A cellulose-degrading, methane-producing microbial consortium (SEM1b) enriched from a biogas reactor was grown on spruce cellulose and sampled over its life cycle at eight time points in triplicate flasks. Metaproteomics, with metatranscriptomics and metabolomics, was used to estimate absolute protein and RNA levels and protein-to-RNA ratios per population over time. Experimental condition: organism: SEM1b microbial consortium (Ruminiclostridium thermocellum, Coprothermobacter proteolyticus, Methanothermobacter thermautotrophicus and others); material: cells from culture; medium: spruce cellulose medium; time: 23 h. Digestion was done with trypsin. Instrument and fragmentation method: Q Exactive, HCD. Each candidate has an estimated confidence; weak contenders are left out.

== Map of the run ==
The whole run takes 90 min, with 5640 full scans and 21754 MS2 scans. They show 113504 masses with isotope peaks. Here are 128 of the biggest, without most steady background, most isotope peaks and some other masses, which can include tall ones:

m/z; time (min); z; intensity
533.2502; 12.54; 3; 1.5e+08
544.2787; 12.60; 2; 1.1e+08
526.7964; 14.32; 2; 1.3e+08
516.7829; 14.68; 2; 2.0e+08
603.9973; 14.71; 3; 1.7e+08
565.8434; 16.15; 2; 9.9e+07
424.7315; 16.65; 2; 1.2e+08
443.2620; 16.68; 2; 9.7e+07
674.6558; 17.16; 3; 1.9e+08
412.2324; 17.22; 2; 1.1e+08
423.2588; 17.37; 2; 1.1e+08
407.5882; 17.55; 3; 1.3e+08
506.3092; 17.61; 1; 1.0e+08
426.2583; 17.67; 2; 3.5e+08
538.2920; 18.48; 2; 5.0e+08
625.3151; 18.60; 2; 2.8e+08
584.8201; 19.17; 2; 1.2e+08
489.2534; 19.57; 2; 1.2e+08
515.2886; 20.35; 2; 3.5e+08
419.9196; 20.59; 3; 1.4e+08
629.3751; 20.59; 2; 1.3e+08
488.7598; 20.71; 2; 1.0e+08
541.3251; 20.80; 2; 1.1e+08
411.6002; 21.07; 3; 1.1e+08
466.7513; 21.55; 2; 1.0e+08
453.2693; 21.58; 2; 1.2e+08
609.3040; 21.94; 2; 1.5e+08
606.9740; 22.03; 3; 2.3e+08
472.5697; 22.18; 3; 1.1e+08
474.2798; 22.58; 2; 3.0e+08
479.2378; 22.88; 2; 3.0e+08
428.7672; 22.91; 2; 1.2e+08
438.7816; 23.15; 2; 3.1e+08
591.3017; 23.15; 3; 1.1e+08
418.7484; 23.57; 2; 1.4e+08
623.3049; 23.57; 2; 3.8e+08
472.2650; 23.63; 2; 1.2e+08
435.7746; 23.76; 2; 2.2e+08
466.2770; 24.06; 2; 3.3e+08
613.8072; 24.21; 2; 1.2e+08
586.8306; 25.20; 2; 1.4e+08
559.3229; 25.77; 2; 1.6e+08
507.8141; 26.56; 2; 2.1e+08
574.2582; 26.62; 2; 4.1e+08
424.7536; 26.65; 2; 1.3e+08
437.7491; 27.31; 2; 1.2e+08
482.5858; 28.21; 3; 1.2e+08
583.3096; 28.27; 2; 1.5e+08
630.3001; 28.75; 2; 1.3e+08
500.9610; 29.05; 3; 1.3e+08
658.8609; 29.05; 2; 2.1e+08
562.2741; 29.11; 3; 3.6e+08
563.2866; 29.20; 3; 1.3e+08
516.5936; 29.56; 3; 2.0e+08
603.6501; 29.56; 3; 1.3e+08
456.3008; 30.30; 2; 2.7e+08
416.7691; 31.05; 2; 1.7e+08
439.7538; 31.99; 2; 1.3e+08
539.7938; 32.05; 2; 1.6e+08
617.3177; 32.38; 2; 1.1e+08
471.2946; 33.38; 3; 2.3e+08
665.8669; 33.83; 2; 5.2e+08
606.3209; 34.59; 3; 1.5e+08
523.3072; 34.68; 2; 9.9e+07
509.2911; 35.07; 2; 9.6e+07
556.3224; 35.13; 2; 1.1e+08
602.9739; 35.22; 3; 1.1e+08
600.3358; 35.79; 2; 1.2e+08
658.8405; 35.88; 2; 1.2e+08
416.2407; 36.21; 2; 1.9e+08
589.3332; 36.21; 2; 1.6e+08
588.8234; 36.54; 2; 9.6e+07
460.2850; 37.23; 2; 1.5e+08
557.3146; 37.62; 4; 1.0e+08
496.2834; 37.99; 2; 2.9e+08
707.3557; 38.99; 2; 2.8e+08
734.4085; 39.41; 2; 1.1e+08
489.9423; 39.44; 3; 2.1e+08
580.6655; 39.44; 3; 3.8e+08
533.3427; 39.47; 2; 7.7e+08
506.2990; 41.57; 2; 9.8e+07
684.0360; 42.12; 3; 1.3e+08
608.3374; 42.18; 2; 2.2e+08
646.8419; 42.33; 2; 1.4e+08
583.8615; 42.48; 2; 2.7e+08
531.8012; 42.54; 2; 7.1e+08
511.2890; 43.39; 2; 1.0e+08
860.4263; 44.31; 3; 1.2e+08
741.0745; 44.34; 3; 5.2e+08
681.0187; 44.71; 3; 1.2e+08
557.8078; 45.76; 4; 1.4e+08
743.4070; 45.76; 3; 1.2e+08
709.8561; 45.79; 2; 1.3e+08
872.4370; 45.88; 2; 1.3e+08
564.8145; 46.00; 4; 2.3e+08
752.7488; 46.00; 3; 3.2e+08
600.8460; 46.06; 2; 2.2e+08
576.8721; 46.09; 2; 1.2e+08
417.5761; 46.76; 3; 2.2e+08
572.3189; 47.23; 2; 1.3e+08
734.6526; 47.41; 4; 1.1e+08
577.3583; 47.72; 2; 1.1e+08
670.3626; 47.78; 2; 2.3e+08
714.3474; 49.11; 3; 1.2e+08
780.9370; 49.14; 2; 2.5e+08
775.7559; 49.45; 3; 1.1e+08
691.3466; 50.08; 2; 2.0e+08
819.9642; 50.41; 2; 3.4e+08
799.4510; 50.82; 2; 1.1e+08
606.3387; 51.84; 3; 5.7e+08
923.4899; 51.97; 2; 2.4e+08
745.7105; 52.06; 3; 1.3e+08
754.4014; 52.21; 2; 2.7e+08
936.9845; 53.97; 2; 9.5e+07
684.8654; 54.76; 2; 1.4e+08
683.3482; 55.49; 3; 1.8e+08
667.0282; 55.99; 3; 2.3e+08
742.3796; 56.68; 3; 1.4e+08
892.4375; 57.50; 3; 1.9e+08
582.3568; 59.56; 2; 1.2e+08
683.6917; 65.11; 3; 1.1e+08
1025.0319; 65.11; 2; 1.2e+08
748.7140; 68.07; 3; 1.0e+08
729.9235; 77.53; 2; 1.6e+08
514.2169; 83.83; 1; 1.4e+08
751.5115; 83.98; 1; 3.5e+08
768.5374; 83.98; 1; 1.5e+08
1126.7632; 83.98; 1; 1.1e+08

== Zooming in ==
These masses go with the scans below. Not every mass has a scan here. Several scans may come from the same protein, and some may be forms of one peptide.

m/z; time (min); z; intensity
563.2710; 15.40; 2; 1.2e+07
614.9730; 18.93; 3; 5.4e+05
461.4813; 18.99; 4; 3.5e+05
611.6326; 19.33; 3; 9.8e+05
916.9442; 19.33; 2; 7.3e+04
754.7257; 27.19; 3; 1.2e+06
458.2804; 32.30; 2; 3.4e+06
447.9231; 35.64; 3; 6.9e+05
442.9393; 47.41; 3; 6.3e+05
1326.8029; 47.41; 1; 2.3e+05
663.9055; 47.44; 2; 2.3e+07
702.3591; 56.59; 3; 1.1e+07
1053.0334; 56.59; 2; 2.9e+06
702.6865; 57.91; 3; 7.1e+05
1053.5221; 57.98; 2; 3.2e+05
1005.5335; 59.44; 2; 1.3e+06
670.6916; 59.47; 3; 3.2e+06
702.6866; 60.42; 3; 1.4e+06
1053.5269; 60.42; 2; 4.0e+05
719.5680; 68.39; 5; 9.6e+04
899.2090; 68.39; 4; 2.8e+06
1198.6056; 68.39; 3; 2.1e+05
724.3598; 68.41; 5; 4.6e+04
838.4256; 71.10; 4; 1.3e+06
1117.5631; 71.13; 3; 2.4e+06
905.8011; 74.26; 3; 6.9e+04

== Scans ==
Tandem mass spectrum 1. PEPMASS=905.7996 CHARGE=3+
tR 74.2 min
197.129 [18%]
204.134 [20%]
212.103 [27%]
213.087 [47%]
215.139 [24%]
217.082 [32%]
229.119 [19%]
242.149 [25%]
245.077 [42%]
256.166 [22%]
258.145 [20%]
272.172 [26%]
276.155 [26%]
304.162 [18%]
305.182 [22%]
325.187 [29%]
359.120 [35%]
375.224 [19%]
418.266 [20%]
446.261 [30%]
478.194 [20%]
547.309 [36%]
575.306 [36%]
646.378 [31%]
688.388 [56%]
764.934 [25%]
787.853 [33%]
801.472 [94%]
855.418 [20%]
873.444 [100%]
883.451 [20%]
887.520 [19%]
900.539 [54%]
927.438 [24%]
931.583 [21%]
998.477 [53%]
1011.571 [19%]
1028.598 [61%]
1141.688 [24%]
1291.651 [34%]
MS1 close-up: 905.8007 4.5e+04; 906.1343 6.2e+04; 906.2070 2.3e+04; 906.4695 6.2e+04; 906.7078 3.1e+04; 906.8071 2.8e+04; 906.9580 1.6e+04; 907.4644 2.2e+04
Candidate sequences:
1) DEGGFAPNLKTDEEAIQVILEAVEK, probability 0.90
Protein: Enolase (eno, A3DBQ5, Acetivibrio thermocellus)
Peak identities:
* 801.472 = y_7
* 1028.598 = y_9
* 688.388 = y_6
* 900.539 = y_8
* 245.077 = b_2
* 575.306 = y_5
* 359.120 = b_4
* 787.853 = b_15++
* 217.082 = a_2
* 446.261 = y_4
* 325.187 = internal PNL
* 212.103 = internal PN
* 276.155 = y_2
* 242.149 = internal IQ
* 1141.688 = y_10
* 258.145 = y_2-H2O
* 1011.571 = y_9-NH3
* 229.119 = internal VE
* 375.224 = y_3

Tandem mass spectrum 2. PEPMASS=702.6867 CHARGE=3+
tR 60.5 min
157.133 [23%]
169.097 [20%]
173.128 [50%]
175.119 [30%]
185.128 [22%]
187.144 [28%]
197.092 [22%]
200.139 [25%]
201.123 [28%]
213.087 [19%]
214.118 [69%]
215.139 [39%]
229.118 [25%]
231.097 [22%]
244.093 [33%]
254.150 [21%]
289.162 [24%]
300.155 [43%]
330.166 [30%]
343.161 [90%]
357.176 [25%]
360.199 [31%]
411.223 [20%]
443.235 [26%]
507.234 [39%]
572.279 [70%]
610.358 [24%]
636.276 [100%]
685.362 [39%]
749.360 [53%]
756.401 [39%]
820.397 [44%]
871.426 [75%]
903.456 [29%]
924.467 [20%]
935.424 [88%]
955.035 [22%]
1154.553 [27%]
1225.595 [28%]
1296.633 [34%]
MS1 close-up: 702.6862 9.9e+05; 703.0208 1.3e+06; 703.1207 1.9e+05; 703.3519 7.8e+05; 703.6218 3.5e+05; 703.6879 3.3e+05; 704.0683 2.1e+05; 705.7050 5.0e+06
Candidate sequences:
1) VNQ(deam)IGTLTETLDAIEM(ox)ANR, probability 0.98
Protein: Enolase (eno, A3DBQ5, Acetivibrio thermocellus)
Peak identities:
* 636.276 = y_5
* 343.161 = b_3
* 935.424 = y_8
* 871.426 = y_8-CH4SO
* 572.279 = y_5-CH4SO
* 214.118 = b_2
* 749.360 = y_6
* 820.397 = y_7
* 300.155 = internal Q(deam)IG
* 685.362 = y_6-CH4SO
* 756.401 = y_7-CH4SO
* 507.234 = y_4
* 360.199 = y_3
* 330.166 = internal TLD
* 175.119 = y_1
* 443.235 = y_4-CH4SO
* 357.176 = internal NQ(deam)I
* 289.162 = y_2
* 197.092 = b_2-NH3

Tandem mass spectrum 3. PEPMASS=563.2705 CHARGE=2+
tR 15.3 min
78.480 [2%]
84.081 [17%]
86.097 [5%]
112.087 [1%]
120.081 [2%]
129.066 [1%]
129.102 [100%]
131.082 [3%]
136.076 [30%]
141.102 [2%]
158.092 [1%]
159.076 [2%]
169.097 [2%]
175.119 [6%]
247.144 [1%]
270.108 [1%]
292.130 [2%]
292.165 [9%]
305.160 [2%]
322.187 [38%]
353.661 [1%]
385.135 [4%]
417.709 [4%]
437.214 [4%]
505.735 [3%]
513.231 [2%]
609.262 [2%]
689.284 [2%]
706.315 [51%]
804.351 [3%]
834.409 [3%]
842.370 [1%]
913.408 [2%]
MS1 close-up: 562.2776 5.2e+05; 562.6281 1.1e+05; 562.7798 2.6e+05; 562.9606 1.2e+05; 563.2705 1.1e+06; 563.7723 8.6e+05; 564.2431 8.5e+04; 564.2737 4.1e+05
Candidate sequences:
1) AGYKPGDDFR, probability 0.99
Protein: Enolase (eno, A3DBQ5, Acetivibrio thermocellus)
Peak identities:
* 706.315 = y_6
* 322.187 = y_2
* 136.076 = imm. Y
* 84.081 = imm. K-NH3
* 292.165 = internal YK
* 175.119 = y_1
* 437.214 = y_3
* 417.709 = y_7++
* 385.135 = internal PGDD
* 834.409 = y_7
* 804.351 = b_8
* 120.081 = imm. F
* 609.262 = y_5
* 292.130 = b_3
* 305.160 = y_2-NH3
* 689.284 = y_6-NH3
* 353.661 = y_6++
* 158.092 = y_1-NH3
* 129.066 = b_2
* 270.108 = internal PGD
* 112.087 = imm. R-NH3

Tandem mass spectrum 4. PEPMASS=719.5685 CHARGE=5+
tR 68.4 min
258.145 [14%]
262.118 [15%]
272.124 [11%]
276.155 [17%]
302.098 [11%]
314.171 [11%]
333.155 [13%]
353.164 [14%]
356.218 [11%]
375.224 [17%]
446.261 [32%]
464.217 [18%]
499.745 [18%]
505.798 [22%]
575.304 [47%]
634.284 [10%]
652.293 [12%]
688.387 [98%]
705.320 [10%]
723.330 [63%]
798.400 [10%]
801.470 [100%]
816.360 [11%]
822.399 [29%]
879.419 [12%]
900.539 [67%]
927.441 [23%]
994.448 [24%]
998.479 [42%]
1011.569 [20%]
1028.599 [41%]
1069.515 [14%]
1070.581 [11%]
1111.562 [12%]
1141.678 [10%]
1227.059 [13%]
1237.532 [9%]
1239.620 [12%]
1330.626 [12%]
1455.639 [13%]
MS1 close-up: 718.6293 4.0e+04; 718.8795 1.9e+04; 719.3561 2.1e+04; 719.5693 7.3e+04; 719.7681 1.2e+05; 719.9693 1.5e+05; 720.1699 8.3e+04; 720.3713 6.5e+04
Compared with scan 1, the neutral mass is about 878.43 Da heavier. Recurring here: that scan's y_3, y_4, y_5, y_6, y_7, y_8, y_9 and y_10. Shifted by that mass, divided by the ion's charge: that scan's b_4 to 1237.532 (b_13 here), b_15++ to 1227.059 (b_24++ here).
Candidate sequences:
1) DKGYSTAVGDEGGFAPNLKTDEEAIQVILEAVEK, probability 0.99
Protein: Enolase (eno, A3DBQ5, Acetivibrio thermocellus)
Peak identities:
* 801.470 = y_7
* 688.387 = y_6
* 900.539 = y_8
* 723.330 = b_7
* 575.304 = y_5
* 1028.599 = y_9
* 446.261 = y_4
* 822.399 = b_8
* 994.448 = b_10
* 505.798 = y_9-H2O++
* 1011.569 = y_9-NH3
* 464.217 = b_4
* 276.155 = y_2
* 375.224 = y_3
* 262.118 = internal GGF
* 258.145 = y_2-H2O
* 353.164 = b_7-H2O++
* 1227.059 = b_24++
* 1455.639 = b_15
* 333.155 = internal GGFA
* 652.293 = b_6
* 879.419 = b_9
* 356.218 = internal ILE
* 302.098 = internal GDE
* 272.124 = internal VGD
* 314.171 = internal EAI
* 1141.678 = y_10
* 705.320 = b_7-H2O
* 634.284 = b_6-H2O
* 1237.532 = b_13

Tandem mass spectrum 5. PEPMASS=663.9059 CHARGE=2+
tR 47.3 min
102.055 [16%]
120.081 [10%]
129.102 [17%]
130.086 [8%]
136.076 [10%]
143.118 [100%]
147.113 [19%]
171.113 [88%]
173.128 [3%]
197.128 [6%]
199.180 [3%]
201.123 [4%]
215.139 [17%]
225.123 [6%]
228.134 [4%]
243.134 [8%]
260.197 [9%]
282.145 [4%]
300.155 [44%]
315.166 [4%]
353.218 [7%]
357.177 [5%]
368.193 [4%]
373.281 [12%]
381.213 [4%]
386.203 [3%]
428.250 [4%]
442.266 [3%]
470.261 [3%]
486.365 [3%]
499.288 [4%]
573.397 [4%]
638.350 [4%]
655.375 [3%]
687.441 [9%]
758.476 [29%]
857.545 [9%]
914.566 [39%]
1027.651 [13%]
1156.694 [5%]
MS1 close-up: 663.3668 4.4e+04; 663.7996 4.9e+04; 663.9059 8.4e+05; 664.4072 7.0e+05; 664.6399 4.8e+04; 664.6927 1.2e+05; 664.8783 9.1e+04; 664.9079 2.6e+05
Candidate sequences:
1) GIELGVANSILIK, probability 0.99
Protein: Enolase (eno, A3DBQ5, Acetivibrio thermocellus)
Peak identities:
* 143.118 = a_2
* 171.113 = b_2
* 300.155 = b_3
* 914.566 = y_9
* 758.476 = y_7
* 147.113 = y_1
* 215.139 = internal IE-CO
* 129.102 = y_1-H2O
* 102.055 = imm. E
* 1027.651 = y_10
* 373.281 = y_3
* 857.545 = y_8
* 260.197 = y_2
* 687.441 = y_6
* 130.086 = y_1-NH3
* 243.134 = internal IE
* 225.123 = internal IE-H2O
* 1156.694 = y_11
* 315.166 = internal NSI
* 428.250 = internal NSIL
* 573.397 = y_5
* 228.134 = internal GVA
* 282.145 = b_3-H2O
* 201.123 = internal SI
* 486.365 = y_4
* 386.203 = internal ANSI
* 470.261 = b_5
* 173.128 = internal SI-CO
* 442.266 = a_5

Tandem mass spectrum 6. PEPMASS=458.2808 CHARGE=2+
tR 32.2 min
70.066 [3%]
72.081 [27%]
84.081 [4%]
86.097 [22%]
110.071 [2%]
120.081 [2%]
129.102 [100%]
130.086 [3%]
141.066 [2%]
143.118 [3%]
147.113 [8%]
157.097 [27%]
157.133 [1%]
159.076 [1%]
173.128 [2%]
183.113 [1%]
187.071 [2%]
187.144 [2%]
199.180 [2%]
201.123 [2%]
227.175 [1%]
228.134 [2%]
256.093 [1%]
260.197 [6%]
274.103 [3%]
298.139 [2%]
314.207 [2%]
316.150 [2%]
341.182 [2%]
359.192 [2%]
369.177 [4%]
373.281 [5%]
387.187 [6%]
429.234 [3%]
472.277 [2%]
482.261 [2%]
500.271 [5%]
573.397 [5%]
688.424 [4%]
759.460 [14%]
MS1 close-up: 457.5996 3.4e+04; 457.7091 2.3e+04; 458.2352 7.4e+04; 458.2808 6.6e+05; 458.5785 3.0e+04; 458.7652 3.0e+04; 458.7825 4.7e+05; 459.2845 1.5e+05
Against scan 5, the neutral mass is about 411.25 Da lighter. Recurring here: scan 5's y_1, y_2, y_3 and y_5.
Candidate sequences:
1) GVAN(deam)SILIK, probability 0.99
Protein: Enolase (eno, A3DBQ5, Acetivibrio thermocellus)
Peak identities:
* 129.102 = a_2
* 72.081 = imm. V
* 157.097 = b_2
* 86.097 = imm. L/I
* 759.460 = y_7
* 147.113 = y_1
* 260.197 = y_2
* 387.187 = internal AN(deam)SI
* 573.397 = y_5
* 373.281 = y_3
* 84.081 = imm. K-NH3
* 688.424 = y_6
* 274.103 = internal AN(deam)S
* 130.086 = y_1-NH3
* 429.234 = internal N(deam)SIL
* 316.150 = internal N(deam)SI
* 314.207 = internal SIL
* 187.071 = internal AN(deam)
* 201.123 = internal SI
* 228.134 = b_3
* 298.139 = internal N(deam)SI-H2O
* 199.180 = internal IL-CO
* 173.128 = internal SI-CO
* 256.093 = internal AN(deam)S-H2O
* 159.076 = internal AN(deam)-CO
* 183.113 = internal SI-H2O
* 227.175 = internal IL

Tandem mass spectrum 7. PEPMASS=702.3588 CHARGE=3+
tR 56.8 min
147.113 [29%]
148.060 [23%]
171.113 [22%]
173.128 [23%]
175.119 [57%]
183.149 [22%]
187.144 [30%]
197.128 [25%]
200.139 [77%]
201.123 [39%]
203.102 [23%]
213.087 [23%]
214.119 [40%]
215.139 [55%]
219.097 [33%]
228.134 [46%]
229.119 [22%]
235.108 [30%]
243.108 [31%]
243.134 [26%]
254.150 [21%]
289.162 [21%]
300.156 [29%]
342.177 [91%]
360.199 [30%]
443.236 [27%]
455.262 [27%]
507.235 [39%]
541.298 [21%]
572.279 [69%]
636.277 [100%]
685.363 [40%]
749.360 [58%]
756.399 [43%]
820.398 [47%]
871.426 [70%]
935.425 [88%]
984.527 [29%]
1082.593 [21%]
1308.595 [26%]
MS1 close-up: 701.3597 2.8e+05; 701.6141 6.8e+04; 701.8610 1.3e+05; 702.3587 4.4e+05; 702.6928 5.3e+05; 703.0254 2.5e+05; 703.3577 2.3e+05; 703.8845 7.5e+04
Compared with scan 2, the neutral mass is about 0.98 Da lighter. The peaks in common include that scan's y_1, y_2, y_3, y_4, y_5, y_6, y_7 and y_8. Shifted by that mass: scan 2's b_3 to 342.177.
Candidate sequences:
1) VNQIGTLTETLDAIEM(ox)ANR, probability 0.99
Protein: Enolase (eno, A3DBQ5, Acetivibrio thermocellus)
Peak identities:
* 636.277 = y_5
* 342.177 = b_3
* 935.425 = y_8
* 871.426 = y_8-CH4SO
* 572.279 = y_5-CH4SO
* 749.360 = y_6
* 175.119 = y_1
* 820.398 = y_7
* 756.399 = y_7-CH4SO
* 214.119 = b_2
* 685.363 = y_6-CH4SO
* 507.235 = y_4
* 360.199 = y_3
* 300.156 = internal LDA
* 443.236 = y_4-CH4SO
* 455.262 = b_4
* 289.162 = y_2

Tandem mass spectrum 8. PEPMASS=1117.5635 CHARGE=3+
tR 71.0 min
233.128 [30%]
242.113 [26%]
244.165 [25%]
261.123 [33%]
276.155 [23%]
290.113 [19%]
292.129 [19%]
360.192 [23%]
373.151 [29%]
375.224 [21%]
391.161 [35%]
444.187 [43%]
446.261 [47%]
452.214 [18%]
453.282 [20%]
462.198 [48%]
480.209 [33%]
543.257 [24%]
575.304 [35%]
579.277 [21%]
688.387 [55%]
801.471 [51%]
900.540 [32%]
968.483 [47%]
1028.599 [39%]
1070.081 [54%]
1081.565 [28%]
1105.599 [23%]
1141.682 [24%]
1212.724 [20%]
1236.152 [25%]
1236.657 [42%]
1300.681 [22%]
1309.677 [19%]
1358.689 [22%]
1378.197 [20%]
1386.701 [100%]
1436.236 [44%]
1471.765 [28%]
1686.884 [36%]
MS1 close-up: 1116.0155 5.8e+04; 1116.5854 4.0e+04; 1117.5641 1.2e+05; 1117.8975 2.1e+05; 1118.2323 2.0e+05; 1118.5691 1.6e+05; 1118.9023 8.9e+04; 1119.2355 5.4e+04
Relative to scan 4, the neutral mass is about 243.14 Da lighter. Shared peaks include that scan's y_3, y_4, y_5, y_6, y_7, y_8, y_9 and y_10.
Candidate sequences:
1) GYSTAVGDEGGFAPNLKTDEEAIQVILEAVEK, probability 0.99
Protein: Enolase (eno, A3DBQ5, Acetivibrio thermocellus)
Peak identities:
* 1386.701 = y_26++
* 688.387 = y_6
* 1070.081 = y_19++
* 801.471 = y_7
* 462.198 = b_5-H2O
* 446.261 = y_4
* 1436.236 = y_27++
* 1236.657 = y_23++ iso1
* 1028.599 = y_9
* 1686.884 = y_15
* 575.304 = y_5
* 391.161 = b_4-H2O
* 480.209 = b_5
* 900.540 = y_8
* 1471.765 = y_28++
* 1236.152 = y_23++
* 1141.682 = y_10
* 1105.599 = y_20++
* 276.155 = y_2
* 1300.681 = y_24++
* 375.224 = y_3
* 579.277 = b_6
* 1212.724 = y_11
* 1378.197 = y_26-NH3++
* 453.282 = internal PNLK
* 290.113 = b_3-H2O
* 452.214 = a_5

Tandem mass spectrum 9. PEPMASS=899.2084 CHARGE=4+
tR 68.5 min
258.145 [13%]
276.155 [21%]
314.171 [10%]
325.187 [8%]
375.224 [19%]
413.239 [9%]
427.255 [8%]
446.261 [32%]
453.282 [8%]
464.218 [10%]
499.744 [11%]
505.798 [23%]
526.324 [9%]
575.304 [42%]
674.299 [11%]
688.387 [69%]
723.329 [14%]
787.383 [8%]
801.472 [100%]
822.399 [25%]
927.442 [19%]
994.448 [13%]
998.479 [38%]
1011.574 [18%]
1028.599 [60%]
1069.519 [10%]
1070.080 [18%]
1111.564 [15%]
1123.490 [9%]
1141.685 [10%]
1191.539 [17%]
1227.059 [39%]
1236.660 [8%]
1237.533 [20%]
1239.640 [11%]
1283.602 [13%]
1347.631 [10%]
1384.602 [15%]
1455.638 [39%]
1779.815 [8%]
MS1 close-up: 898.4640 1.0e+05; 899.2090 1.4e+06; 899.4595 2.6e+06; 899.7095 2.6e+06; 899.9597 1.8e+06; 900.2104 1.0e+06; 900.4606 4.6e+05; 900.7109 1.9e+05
Same neutral mass as scan 4, at another charge and at about the same time. Recurring here: scan 4's y_2, y_3, y_4, y_5, y_6, y_7, y_9 and y_10.
Candidate sequences:
1) DKGYSTAVGDEGGFAPNLKTDEEAIQVILEAVEK, probability 0.99
Protein: Enolase (eno, A3DBQ5, Acetivibrio thermocellus)
Peak identities:
* 801.472 = y_7
* 688.387 = y_6
* 1028.599 = y_9
* 575.304 = y_5
* 1227.059 = b_24++
* 1455.638 = b_15
* 446.261 = y_4
* 822.399 = b_8
* 505.798 = y_9-H2O++
* 276.155 = y_2
* 1237.533 = b_13
* 375.224 = y_3
* 1011.574 = y_9-NH3
* 1070.080 = y_19++
* 1191.539 = b_23++
* 1384.602 = b_14
* 723.329 = b_7
* 1283.602 = b_25++
* 258.145 = y_2-H2O
* 994.448 = b_10
* 314.171 = internal EAI
* 464.218 = b_4
* 1141.685 = y_10
* 1347.631 = b_26++
* 413.239 = internal LEAV
* 1123.490 = b_11
* 427.255 = internal ILEA
* 1779.815 = b_18
* 325.187 = internal PNL
* 453.282 = internal PNLK

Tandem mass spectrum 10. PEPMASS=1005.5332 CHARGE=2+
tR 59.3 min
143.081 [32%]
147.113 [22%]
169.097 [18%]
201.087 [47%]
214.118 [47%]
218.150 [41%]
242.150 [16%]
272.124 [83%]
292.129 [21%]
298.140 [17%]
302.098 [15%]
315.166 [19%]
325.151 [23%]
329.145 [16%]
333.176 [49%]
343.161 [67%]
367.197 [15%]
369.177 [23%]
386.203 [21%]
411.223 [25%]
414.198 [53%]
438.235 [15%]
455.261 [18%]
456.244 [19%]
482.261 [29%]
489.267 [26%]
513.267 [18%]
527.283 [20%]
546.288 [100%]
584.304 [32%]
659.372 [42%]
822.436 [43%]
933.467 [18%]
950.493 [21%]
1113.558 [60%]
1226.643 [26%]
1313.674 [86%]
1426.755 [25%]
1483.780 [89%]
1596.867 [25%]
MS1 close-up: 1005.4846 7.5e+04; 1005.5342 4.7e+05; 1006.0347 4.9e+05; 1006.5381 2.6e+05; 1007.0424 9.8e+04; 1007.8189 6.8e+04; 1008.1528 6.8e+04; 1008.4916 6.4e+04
Candidate sequences:
1) AAAEALGLSLYQYIGGVN(deam)AK, probability 0.99
Protein: Enolase (eno, A3DBQ5, Acetivibrio thermocellus)
Peak identities:
* 546.288 = y_6
* 1483.780 = y_14
* 1313.674 = y_12
* 272.124 = internal AAE
* 343.161 = b_4
* 1113.558 = y_10
* 414.198 = b_5
* 333.176 = y_3
* 201.087 = internal AE
* 214.118 = b_3
* 822.436 = y_8
* 659.372 = y_7
* 218.150 = y_2
* 584.304 = b_7
* 143.081 = b_2
* 489.267 = y_5
* 1226.643 = y_11
* 1596.867 = y_15
* 1426.755 = y_13
* 325.151 = b_4-H2O
* 147.113 = y_1
* 292.129 = internal YQ
* 386.203 = a_5
* 950.493 = y_9
* 527.283 = b_6
* 315.166 = y_3-H2O
* 933.467 = y_9-NH3
* 329.145 = internal GGVN(deam)
* 242.150 = internal ALG

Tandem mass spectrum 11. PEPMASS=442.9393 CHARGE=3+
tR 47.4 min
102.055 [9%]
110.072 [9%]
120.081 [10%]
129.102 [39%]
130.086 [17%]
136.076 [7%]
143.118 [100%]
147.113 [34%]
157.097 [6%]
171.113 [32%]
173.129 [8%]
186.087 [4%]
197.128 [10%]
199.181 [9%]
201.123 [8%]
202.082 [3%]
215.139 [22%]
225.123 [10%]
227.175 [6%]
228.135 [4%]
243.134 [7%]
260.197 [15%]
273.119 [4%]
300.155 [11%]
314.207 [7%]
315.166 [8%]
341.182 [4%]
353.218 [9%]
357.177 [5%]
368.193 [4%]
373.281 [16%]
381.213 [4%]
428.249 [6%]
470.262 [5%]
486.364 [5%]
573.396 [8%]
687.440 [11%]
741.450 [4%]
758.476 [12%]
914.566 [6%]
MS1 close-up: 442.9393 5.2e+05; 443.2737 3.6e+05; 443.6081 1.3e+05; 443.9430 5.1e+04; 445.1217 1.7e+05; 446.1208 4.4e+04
The same neutral mass as scan 5, at another charge and at about the same time. Recurring here: that scan's y_1, y_2, y_3, y_4, y_5, y_6, y_7 and y_9.
Candidate sequences:
1) GIELGVANSILIK, probability 0.99
Protein: Enolase (eno, A3DBQ5, Acetivibrio thermocellus)
Peak identities:
* 143.118 = a_2
* 129.102 = y_1-H2O
* 147.113 = y_1
* 171.113 = b_2
* 215.139 = internal IE-CO
* 130.086 = y_1-NH3
* 373.281 = y_3
* 260.197 = y_2
* 758.476 = y_7
* 300.155 = b_3
* 687.440 = y_6
* 225.123 = internal IE-H2O
* 199.181 = internal IL-CO
* 102.055 = imm. E
* 315.166 = internal NSI
* 573.396 = y_5
* 201.123 = internal SI
* 173.129 = internal SI-CO
* 243.134 = internal IE
* 314.207 = internal SIL
* 428.249 = internal NSIL
* 227.175 = internal IL
* 157.097 = internal GV
* 914.566 = y_9
* 470.262 = b_5
* 486.364 = y_4
* 228.135 = internal GVA
* 741.450 = y_7-NH3
* 273.119 = internal ANS
* 186.087 = internal AN
* 202.082 = internal NS

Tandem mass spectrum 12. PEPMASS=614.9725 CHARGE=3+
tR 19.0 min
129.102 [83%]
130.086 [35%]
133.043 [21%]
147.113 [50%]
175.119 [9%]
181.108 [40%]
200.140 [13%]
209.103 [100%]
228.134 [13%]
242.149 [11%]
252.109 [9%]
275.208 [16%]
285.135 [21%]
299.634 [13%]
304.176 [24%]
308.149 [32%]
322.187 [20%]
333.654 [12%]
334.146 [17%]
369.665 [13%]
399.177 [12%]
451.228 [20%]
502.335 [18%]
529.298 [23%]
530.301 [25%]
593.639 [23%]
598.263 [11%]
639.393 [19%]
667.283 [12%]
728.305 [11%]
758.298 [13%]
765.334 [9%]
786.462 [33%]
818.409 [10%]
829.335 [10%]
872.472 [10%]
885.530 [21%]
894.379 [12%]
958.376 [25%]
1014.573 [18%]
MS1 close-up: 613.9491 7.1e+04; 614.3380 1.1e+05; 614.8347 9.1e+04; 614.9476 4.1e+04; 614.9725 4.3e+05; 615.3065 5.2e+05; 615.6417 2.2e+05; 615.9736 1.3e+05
Candidate sequences:
1) HALQ(deam)M(ox)C(cam)AEVFHNLKK, probability 0.99
Protein: Enolase (eno, A3DBQ5, Acetivibrio thermocellus)
Peak identities:
* 209.103 = b_2
* 129.102 = y_1-H2O
* 147.113 = y_1
* 181.108 = a_2
* 130.086 = y_1-NH3
* 786.462 = y_6
* 958.376 = b_8
* 304.176 = b_3-H2O
* 593.639 = parent-CH4SO+++
* 885.530 = y_7
* 133.043 = imm. C(cam)
* 285.135 = internal FH
* 451.228 = b_4
* 322.187 = b_3
* 639.393 = y_5
* 502.335 = y_4
* 1014.573 = y_8
* 275.208 = y_2
* 228.134 = internal NL
* 758.298 = b_6
* 200.140 = internal NL-CO
* 299.634 = b_5++
* 399.177 = internal FHN
* 894.379 = b_8-CH4SO
* 598.263 = b_5
* 728.305 = b_12++
* 829.335 = b_7
* 765.334 = b_7-CH4SO
* 252.109 = internal HN

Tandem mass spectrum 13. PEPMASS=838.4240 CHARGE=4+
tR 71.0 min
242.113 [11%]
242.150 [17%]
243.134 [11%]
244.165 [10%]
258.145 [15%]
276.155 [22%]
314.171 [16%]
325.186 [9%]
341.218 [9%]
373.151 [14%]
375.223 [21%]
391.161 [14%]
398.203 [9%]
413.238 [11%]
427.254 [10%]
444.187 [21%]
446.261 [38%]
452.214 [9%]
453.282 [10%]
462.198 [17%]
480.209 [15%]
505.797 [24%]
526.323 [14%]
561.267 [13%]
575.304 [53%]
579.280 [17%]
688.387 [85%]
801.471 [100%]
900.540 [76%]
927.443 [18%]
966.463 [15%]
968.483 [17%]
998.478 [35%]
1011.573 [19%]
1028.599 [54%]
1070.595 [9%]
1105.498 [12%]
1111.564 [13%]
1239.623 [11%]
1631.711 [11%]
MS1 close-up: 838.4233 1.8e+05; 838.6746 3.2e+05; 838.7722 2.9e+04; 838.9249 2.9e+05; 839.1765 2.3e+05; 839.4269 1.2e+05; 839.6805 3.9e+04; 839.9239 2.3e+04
The same neutral mass as scan 8, in a different charge state and at about the same time. Recurring here: scan 8's y_2, y_3, y_4, y_5, y_6, y_7, y_8 and y_9.
Candidate sequences:
1) GYSTAVGDEGGFAPNLKTDEEAIQVILEAVEK, probability 0.90
Protein: Enolase (eno, A3DBQ5, Acetivibrio thermocellus)
Peak identities:
* 801.471 = y_7
* 688.387 = y_6
* 900.540 = y_8
* 1028.599 = y_9
* 575.304 = y_5
* 446.261 = y_4
* 505.797 = y_9-H2O++
* 276.155 = y_2
* 375.223 = y_3
* 1011.573 = y_9-NH3
* 242.150 = internal IQ
* 462.198 = b_5-H2O
* 579.280 = b_6
* 314.171 = internal EAI
* 258.145 = y_2-H2O
* 480.209 = b_5
* 391.161 = b_4-H2O
* 561.267 = b_6-H2O
* 1105.498 = b_22++
* 413.238 = internal LEAV
* 243.134 = internal LE
* 427.254 = internal ILEA
* 453.282 = internal PNLK
* 341.218 = internal IQV
* 325.186 = internal PNL
* 452.214 = a_5

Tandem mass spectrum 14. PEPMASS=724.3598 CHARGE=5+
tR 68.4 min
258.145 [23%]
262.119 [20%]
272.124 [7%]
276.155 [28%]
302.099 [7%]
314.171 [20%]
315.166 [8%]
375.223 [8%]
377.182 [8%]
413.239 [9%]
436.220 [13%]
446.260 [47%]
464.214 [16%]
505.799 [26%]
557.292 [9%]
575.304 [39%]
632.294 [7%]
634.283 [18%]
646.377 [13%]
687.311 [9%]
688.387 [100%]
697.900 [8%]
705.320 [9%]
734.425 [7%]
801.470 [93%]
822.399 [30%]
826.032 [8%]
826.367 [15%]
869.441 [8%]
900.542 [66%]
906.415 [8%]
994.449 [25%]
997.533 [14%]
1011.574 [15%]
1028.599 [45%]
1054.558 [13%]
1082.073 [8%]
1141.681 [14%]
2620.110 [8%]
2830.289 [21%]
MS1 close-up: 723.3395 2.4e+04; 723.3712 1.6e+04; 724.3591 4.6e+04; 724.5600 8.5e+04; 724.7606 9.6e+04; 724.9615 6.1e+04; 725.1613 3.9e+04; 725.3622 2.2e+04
Candidate sequences:
1) DKGYSTAVGDEGGFAPNLKTDEEAIQVILEAVEK with an aluminium ion in place of three protons (+23.958 Da); the site is not settled, probability 0.40
Protein: Enolase (eno, A3DBQ5, Acetivibrio thermocellus), if the peptide is right
Peak identities:
* 688.387 = y_6
* 801.470 = y_7
* 900.542 = y_8
* 446.260 = y_4
* 1028.599 = y_9
* 575.304 = y_5
* 822.399 = b_8
* 276.155 = y_2
* 505.799 = y_9-H2O++
* 994.449 = b_10
* 258.145 = y_2-H2O
* 262.119 = internal GGF
* 314.171 = internal EAI
* 634.283 = b_6-H2O
* 464.214 = b_4
* 1011.574 = y_9-NH3
* 826.367 = b_24+++
* 1141.681 = y_10
* 436.220 = a_4
* 557.292 = y_5-H2O
* 705.320 = b_7-H2O
* 413.239 = internal LEAV
* 375.223 = y_3
* 302.099 = internal GDE
* 272.124 = internal VGD

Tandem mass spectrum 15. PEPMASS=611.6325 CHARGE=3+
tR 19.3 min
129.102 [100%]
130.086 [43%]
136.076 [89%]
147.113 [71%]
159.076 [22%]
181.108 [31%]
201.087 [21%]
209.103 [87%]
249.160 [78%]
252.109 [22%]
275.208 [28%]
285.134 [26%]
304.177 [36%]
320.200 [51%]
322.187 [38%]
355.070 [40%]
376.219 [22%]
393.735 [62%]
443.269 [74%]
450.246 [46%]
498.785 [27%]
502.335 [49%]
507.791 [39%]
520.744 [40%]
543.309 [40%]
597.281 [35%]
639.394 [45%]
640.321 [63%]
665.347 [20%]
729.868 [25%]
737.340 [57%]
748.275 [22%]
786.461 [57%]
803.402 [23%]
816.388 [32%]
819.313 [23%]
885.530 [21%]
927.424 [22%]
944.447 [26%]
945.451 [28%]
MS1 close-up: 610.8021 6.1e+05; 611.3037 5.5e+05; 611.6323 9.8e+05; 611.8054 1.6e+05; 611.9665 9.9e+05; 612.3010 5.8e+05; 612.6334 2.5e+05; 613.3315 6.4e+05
Relative to scan 12, this peptide measures about 10.02 Da lighter. Shared peaks include that scan's b_2, b_3, y_1, y_2, y_4, y_5, y_6 and y_7. Moved by the same mass: scan 12's b_6 to 748.275, b_7 to 819.313.
Candidate sequences:
1) HALQM(ox)C(triox)AEVFHNLKK, probability 0.90
Protein: Enolase (eno, A3DBQ5, Acetivibrio thermocellus)
Peak identities:
* 129.102 = y_1-H2O
* 209.103 = b_2
* 443.269 = y_7++
* 147.113 = y_1
* 393.735 = y_6++
* 786.461 = y_6
* 320.200 = y_5++
* 502.335 = y_4
* 450.246 = b_4
* 639.394 = y_5
* 130.086 = y_1-NH3
* 543.309 = y_9++
* 507.791 = y_8++
* 322.187 = b_3
* 304.177 = b_3-H2O
* 597.281 = b_5
* 181.108 = a_2
* 275.208 = y_2
* 498.785 = y_8-H2O++
* 285.134 = internal FH
* 819.313 = b_7
* 252.109 = internal HN
* 748.275 = b_6
* 885.530 = y_7
* 201.087 = internal AE

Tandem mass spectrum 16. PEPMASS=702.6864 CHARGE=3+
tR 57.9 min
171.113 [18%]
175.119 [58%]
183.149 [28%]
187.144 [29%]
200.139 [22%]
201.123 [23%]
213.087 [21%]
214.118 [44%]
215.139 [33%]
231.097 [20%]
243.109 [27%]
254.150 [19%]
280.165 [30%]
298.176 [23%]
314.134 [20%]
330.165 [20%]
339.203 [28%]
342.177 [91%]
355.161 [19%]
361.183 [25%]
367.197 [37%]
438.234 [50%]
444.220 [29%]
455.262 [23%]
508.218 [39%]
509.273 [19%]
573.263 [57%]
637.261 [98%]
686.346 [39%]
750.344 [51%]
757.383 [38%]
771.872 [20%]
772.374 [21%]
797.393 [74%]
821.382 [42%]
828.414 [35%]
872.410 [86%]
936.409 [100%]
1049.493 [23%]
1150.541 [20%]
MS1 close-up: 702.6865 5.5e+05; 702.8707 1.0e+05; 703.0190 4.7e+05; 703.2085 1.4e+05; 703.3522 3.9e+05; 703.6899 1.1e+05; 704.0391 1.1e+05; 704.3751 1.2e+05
Compared with scan 7, the neutral mass is about 0.98 Da heavier. Recurring here: that scan's b_2, b_3, b_4 and y_1. Moved by the same mass: that scan's y_3 to 361.183, y_4 to 508.218, y_5 to 637.261, y_6 to 750.344, y_7 to 821.382.
Candidate sequences:
1) VNQIGTLTETLDAIEM(ox)AN(deam)R, probability 0.98
Protein: Enolase (eno, A3DBQ5, Acetivibrio thermocellus)
Peak identities:
* 936.409 = y_8
* 637.261 = y_5
* 342.177 = b_3
* 872.410 = y_8-CH4SO
* 175.119 = y_1
* 573.263 = y_5-CH4SO
* 750.344 = y_6
* 438.234 = b_4-NH3
* 214.118 = b_2
* 821.382 = y_7
* 508.218 = y_4
* 686.346 = y_6-CH4SO
* 757.383 = y_7-CH4SO
* 215.139 = internal TL
* 444.220 = y_4-CH4SO
* 187.144 = internal TL-CO
* 243.109 = internal NQ
* 361.183 = y_3
* 455.262 = b_4
* 1049.493 = y_9
* 213.087 = internal TE-H2O
* 231.097 = internal TE
* 1150.541 = y_10
* 330.165 = internal TLD
* 171.113 = internal IG

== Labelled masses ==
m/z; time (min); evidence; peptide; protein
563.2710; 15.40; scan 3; AGYKPGDDFR; eno
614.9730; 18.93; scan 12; HALQ(deam)M(ox)C(cam)AEVFHNLKK; eno
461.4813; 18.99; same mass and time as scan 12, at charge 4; HALQ(deam)M(ox)C(cam)AEVFHNLKK; eno
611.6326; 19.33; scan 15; HALQM(ox)C(triox)AEVFHNLKK; eno
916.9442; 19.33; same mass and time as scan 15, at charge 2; HALQM(ox)C(triox)AEVFHNLKK; eno
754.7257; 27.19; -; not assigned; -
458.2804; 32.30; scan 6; GVAN(deam)SILIK; eno
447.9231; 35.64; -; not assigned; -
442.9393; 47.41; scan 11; GIELGVANSILIK; eno
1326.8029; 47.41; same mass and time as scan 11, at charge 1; GIELGVANSILIK; eno
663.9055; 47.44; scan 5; GIELGVANSILIK; eno
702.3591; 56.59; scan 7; VNQIGTLTETLDAIEM(ox)ANR; eno
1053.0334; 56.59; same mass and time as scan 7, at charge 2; VNQIGTLTETLDAIEM(ox)ANR; eno
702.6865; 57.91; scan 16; VNQIGTLTETLDAIEM(ox)AN(deam)R; eno
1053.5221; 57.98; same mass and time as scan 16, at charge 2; VNQIGTLTETLDAIEM(ox)AN(deam)R; eno
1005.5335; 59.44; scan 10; AAAEALGLSLYQYIGGVN(deam)AK; eno
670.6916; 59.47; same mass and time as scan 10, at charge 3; AAAEALGLSLYQYIGGVN(deam)AK; eno
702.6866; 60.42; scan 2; VNQ(deam)IGTLTETLDAIEM(ox)ANR; eno
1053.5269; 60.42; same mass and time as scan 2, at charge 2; VNQ(deam)IGTLTETLDAIEM(ox)ANR; eno
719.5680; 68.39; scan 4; DKGYSTAVGDEGGFAPNLKTDEEAIQVILEAVEK; eno
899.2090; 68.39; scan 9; DKGYSTAVGDEGGFAPNLKTDEEAIQVILEAVEK; eno
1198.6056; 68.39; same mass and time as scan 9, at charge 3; DKGYSTAVGDEGGFAPNLKTDEEAIQVILEAVEK; eno
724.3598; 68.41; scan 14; DKGYSTAVGDEGGFAPNLKTDEEAIQVILEAVEK plus an aluminium ion in place of three protons (+23.958 Da), site not determined (only a guess); eno, if the peptide is right
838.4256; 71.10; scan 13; GYSTAVGDEGGFAPNLKTDEEAIQVILEAVEK; eno
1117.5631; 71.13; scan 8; GYSTAVGDEGGFAPNLKTDEEAIQVILEAVEK; eno
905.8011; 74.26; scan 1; DEGGFAPNLKTDEEAIQVILEAVEK; eno

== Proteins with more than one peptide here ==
- Scans 1, 2, 3, 4, 5, 6, 7, 8, 9, 10, 11, 12, 13, 15 and 16: 9 peptides of Enolase (eno, A3DBQ5, Acetivibrio thermocellus). These scans cover residues 124-143, 180-194, 198-241 and 329-360 of its 433 residues. Scan 14 may belong here too.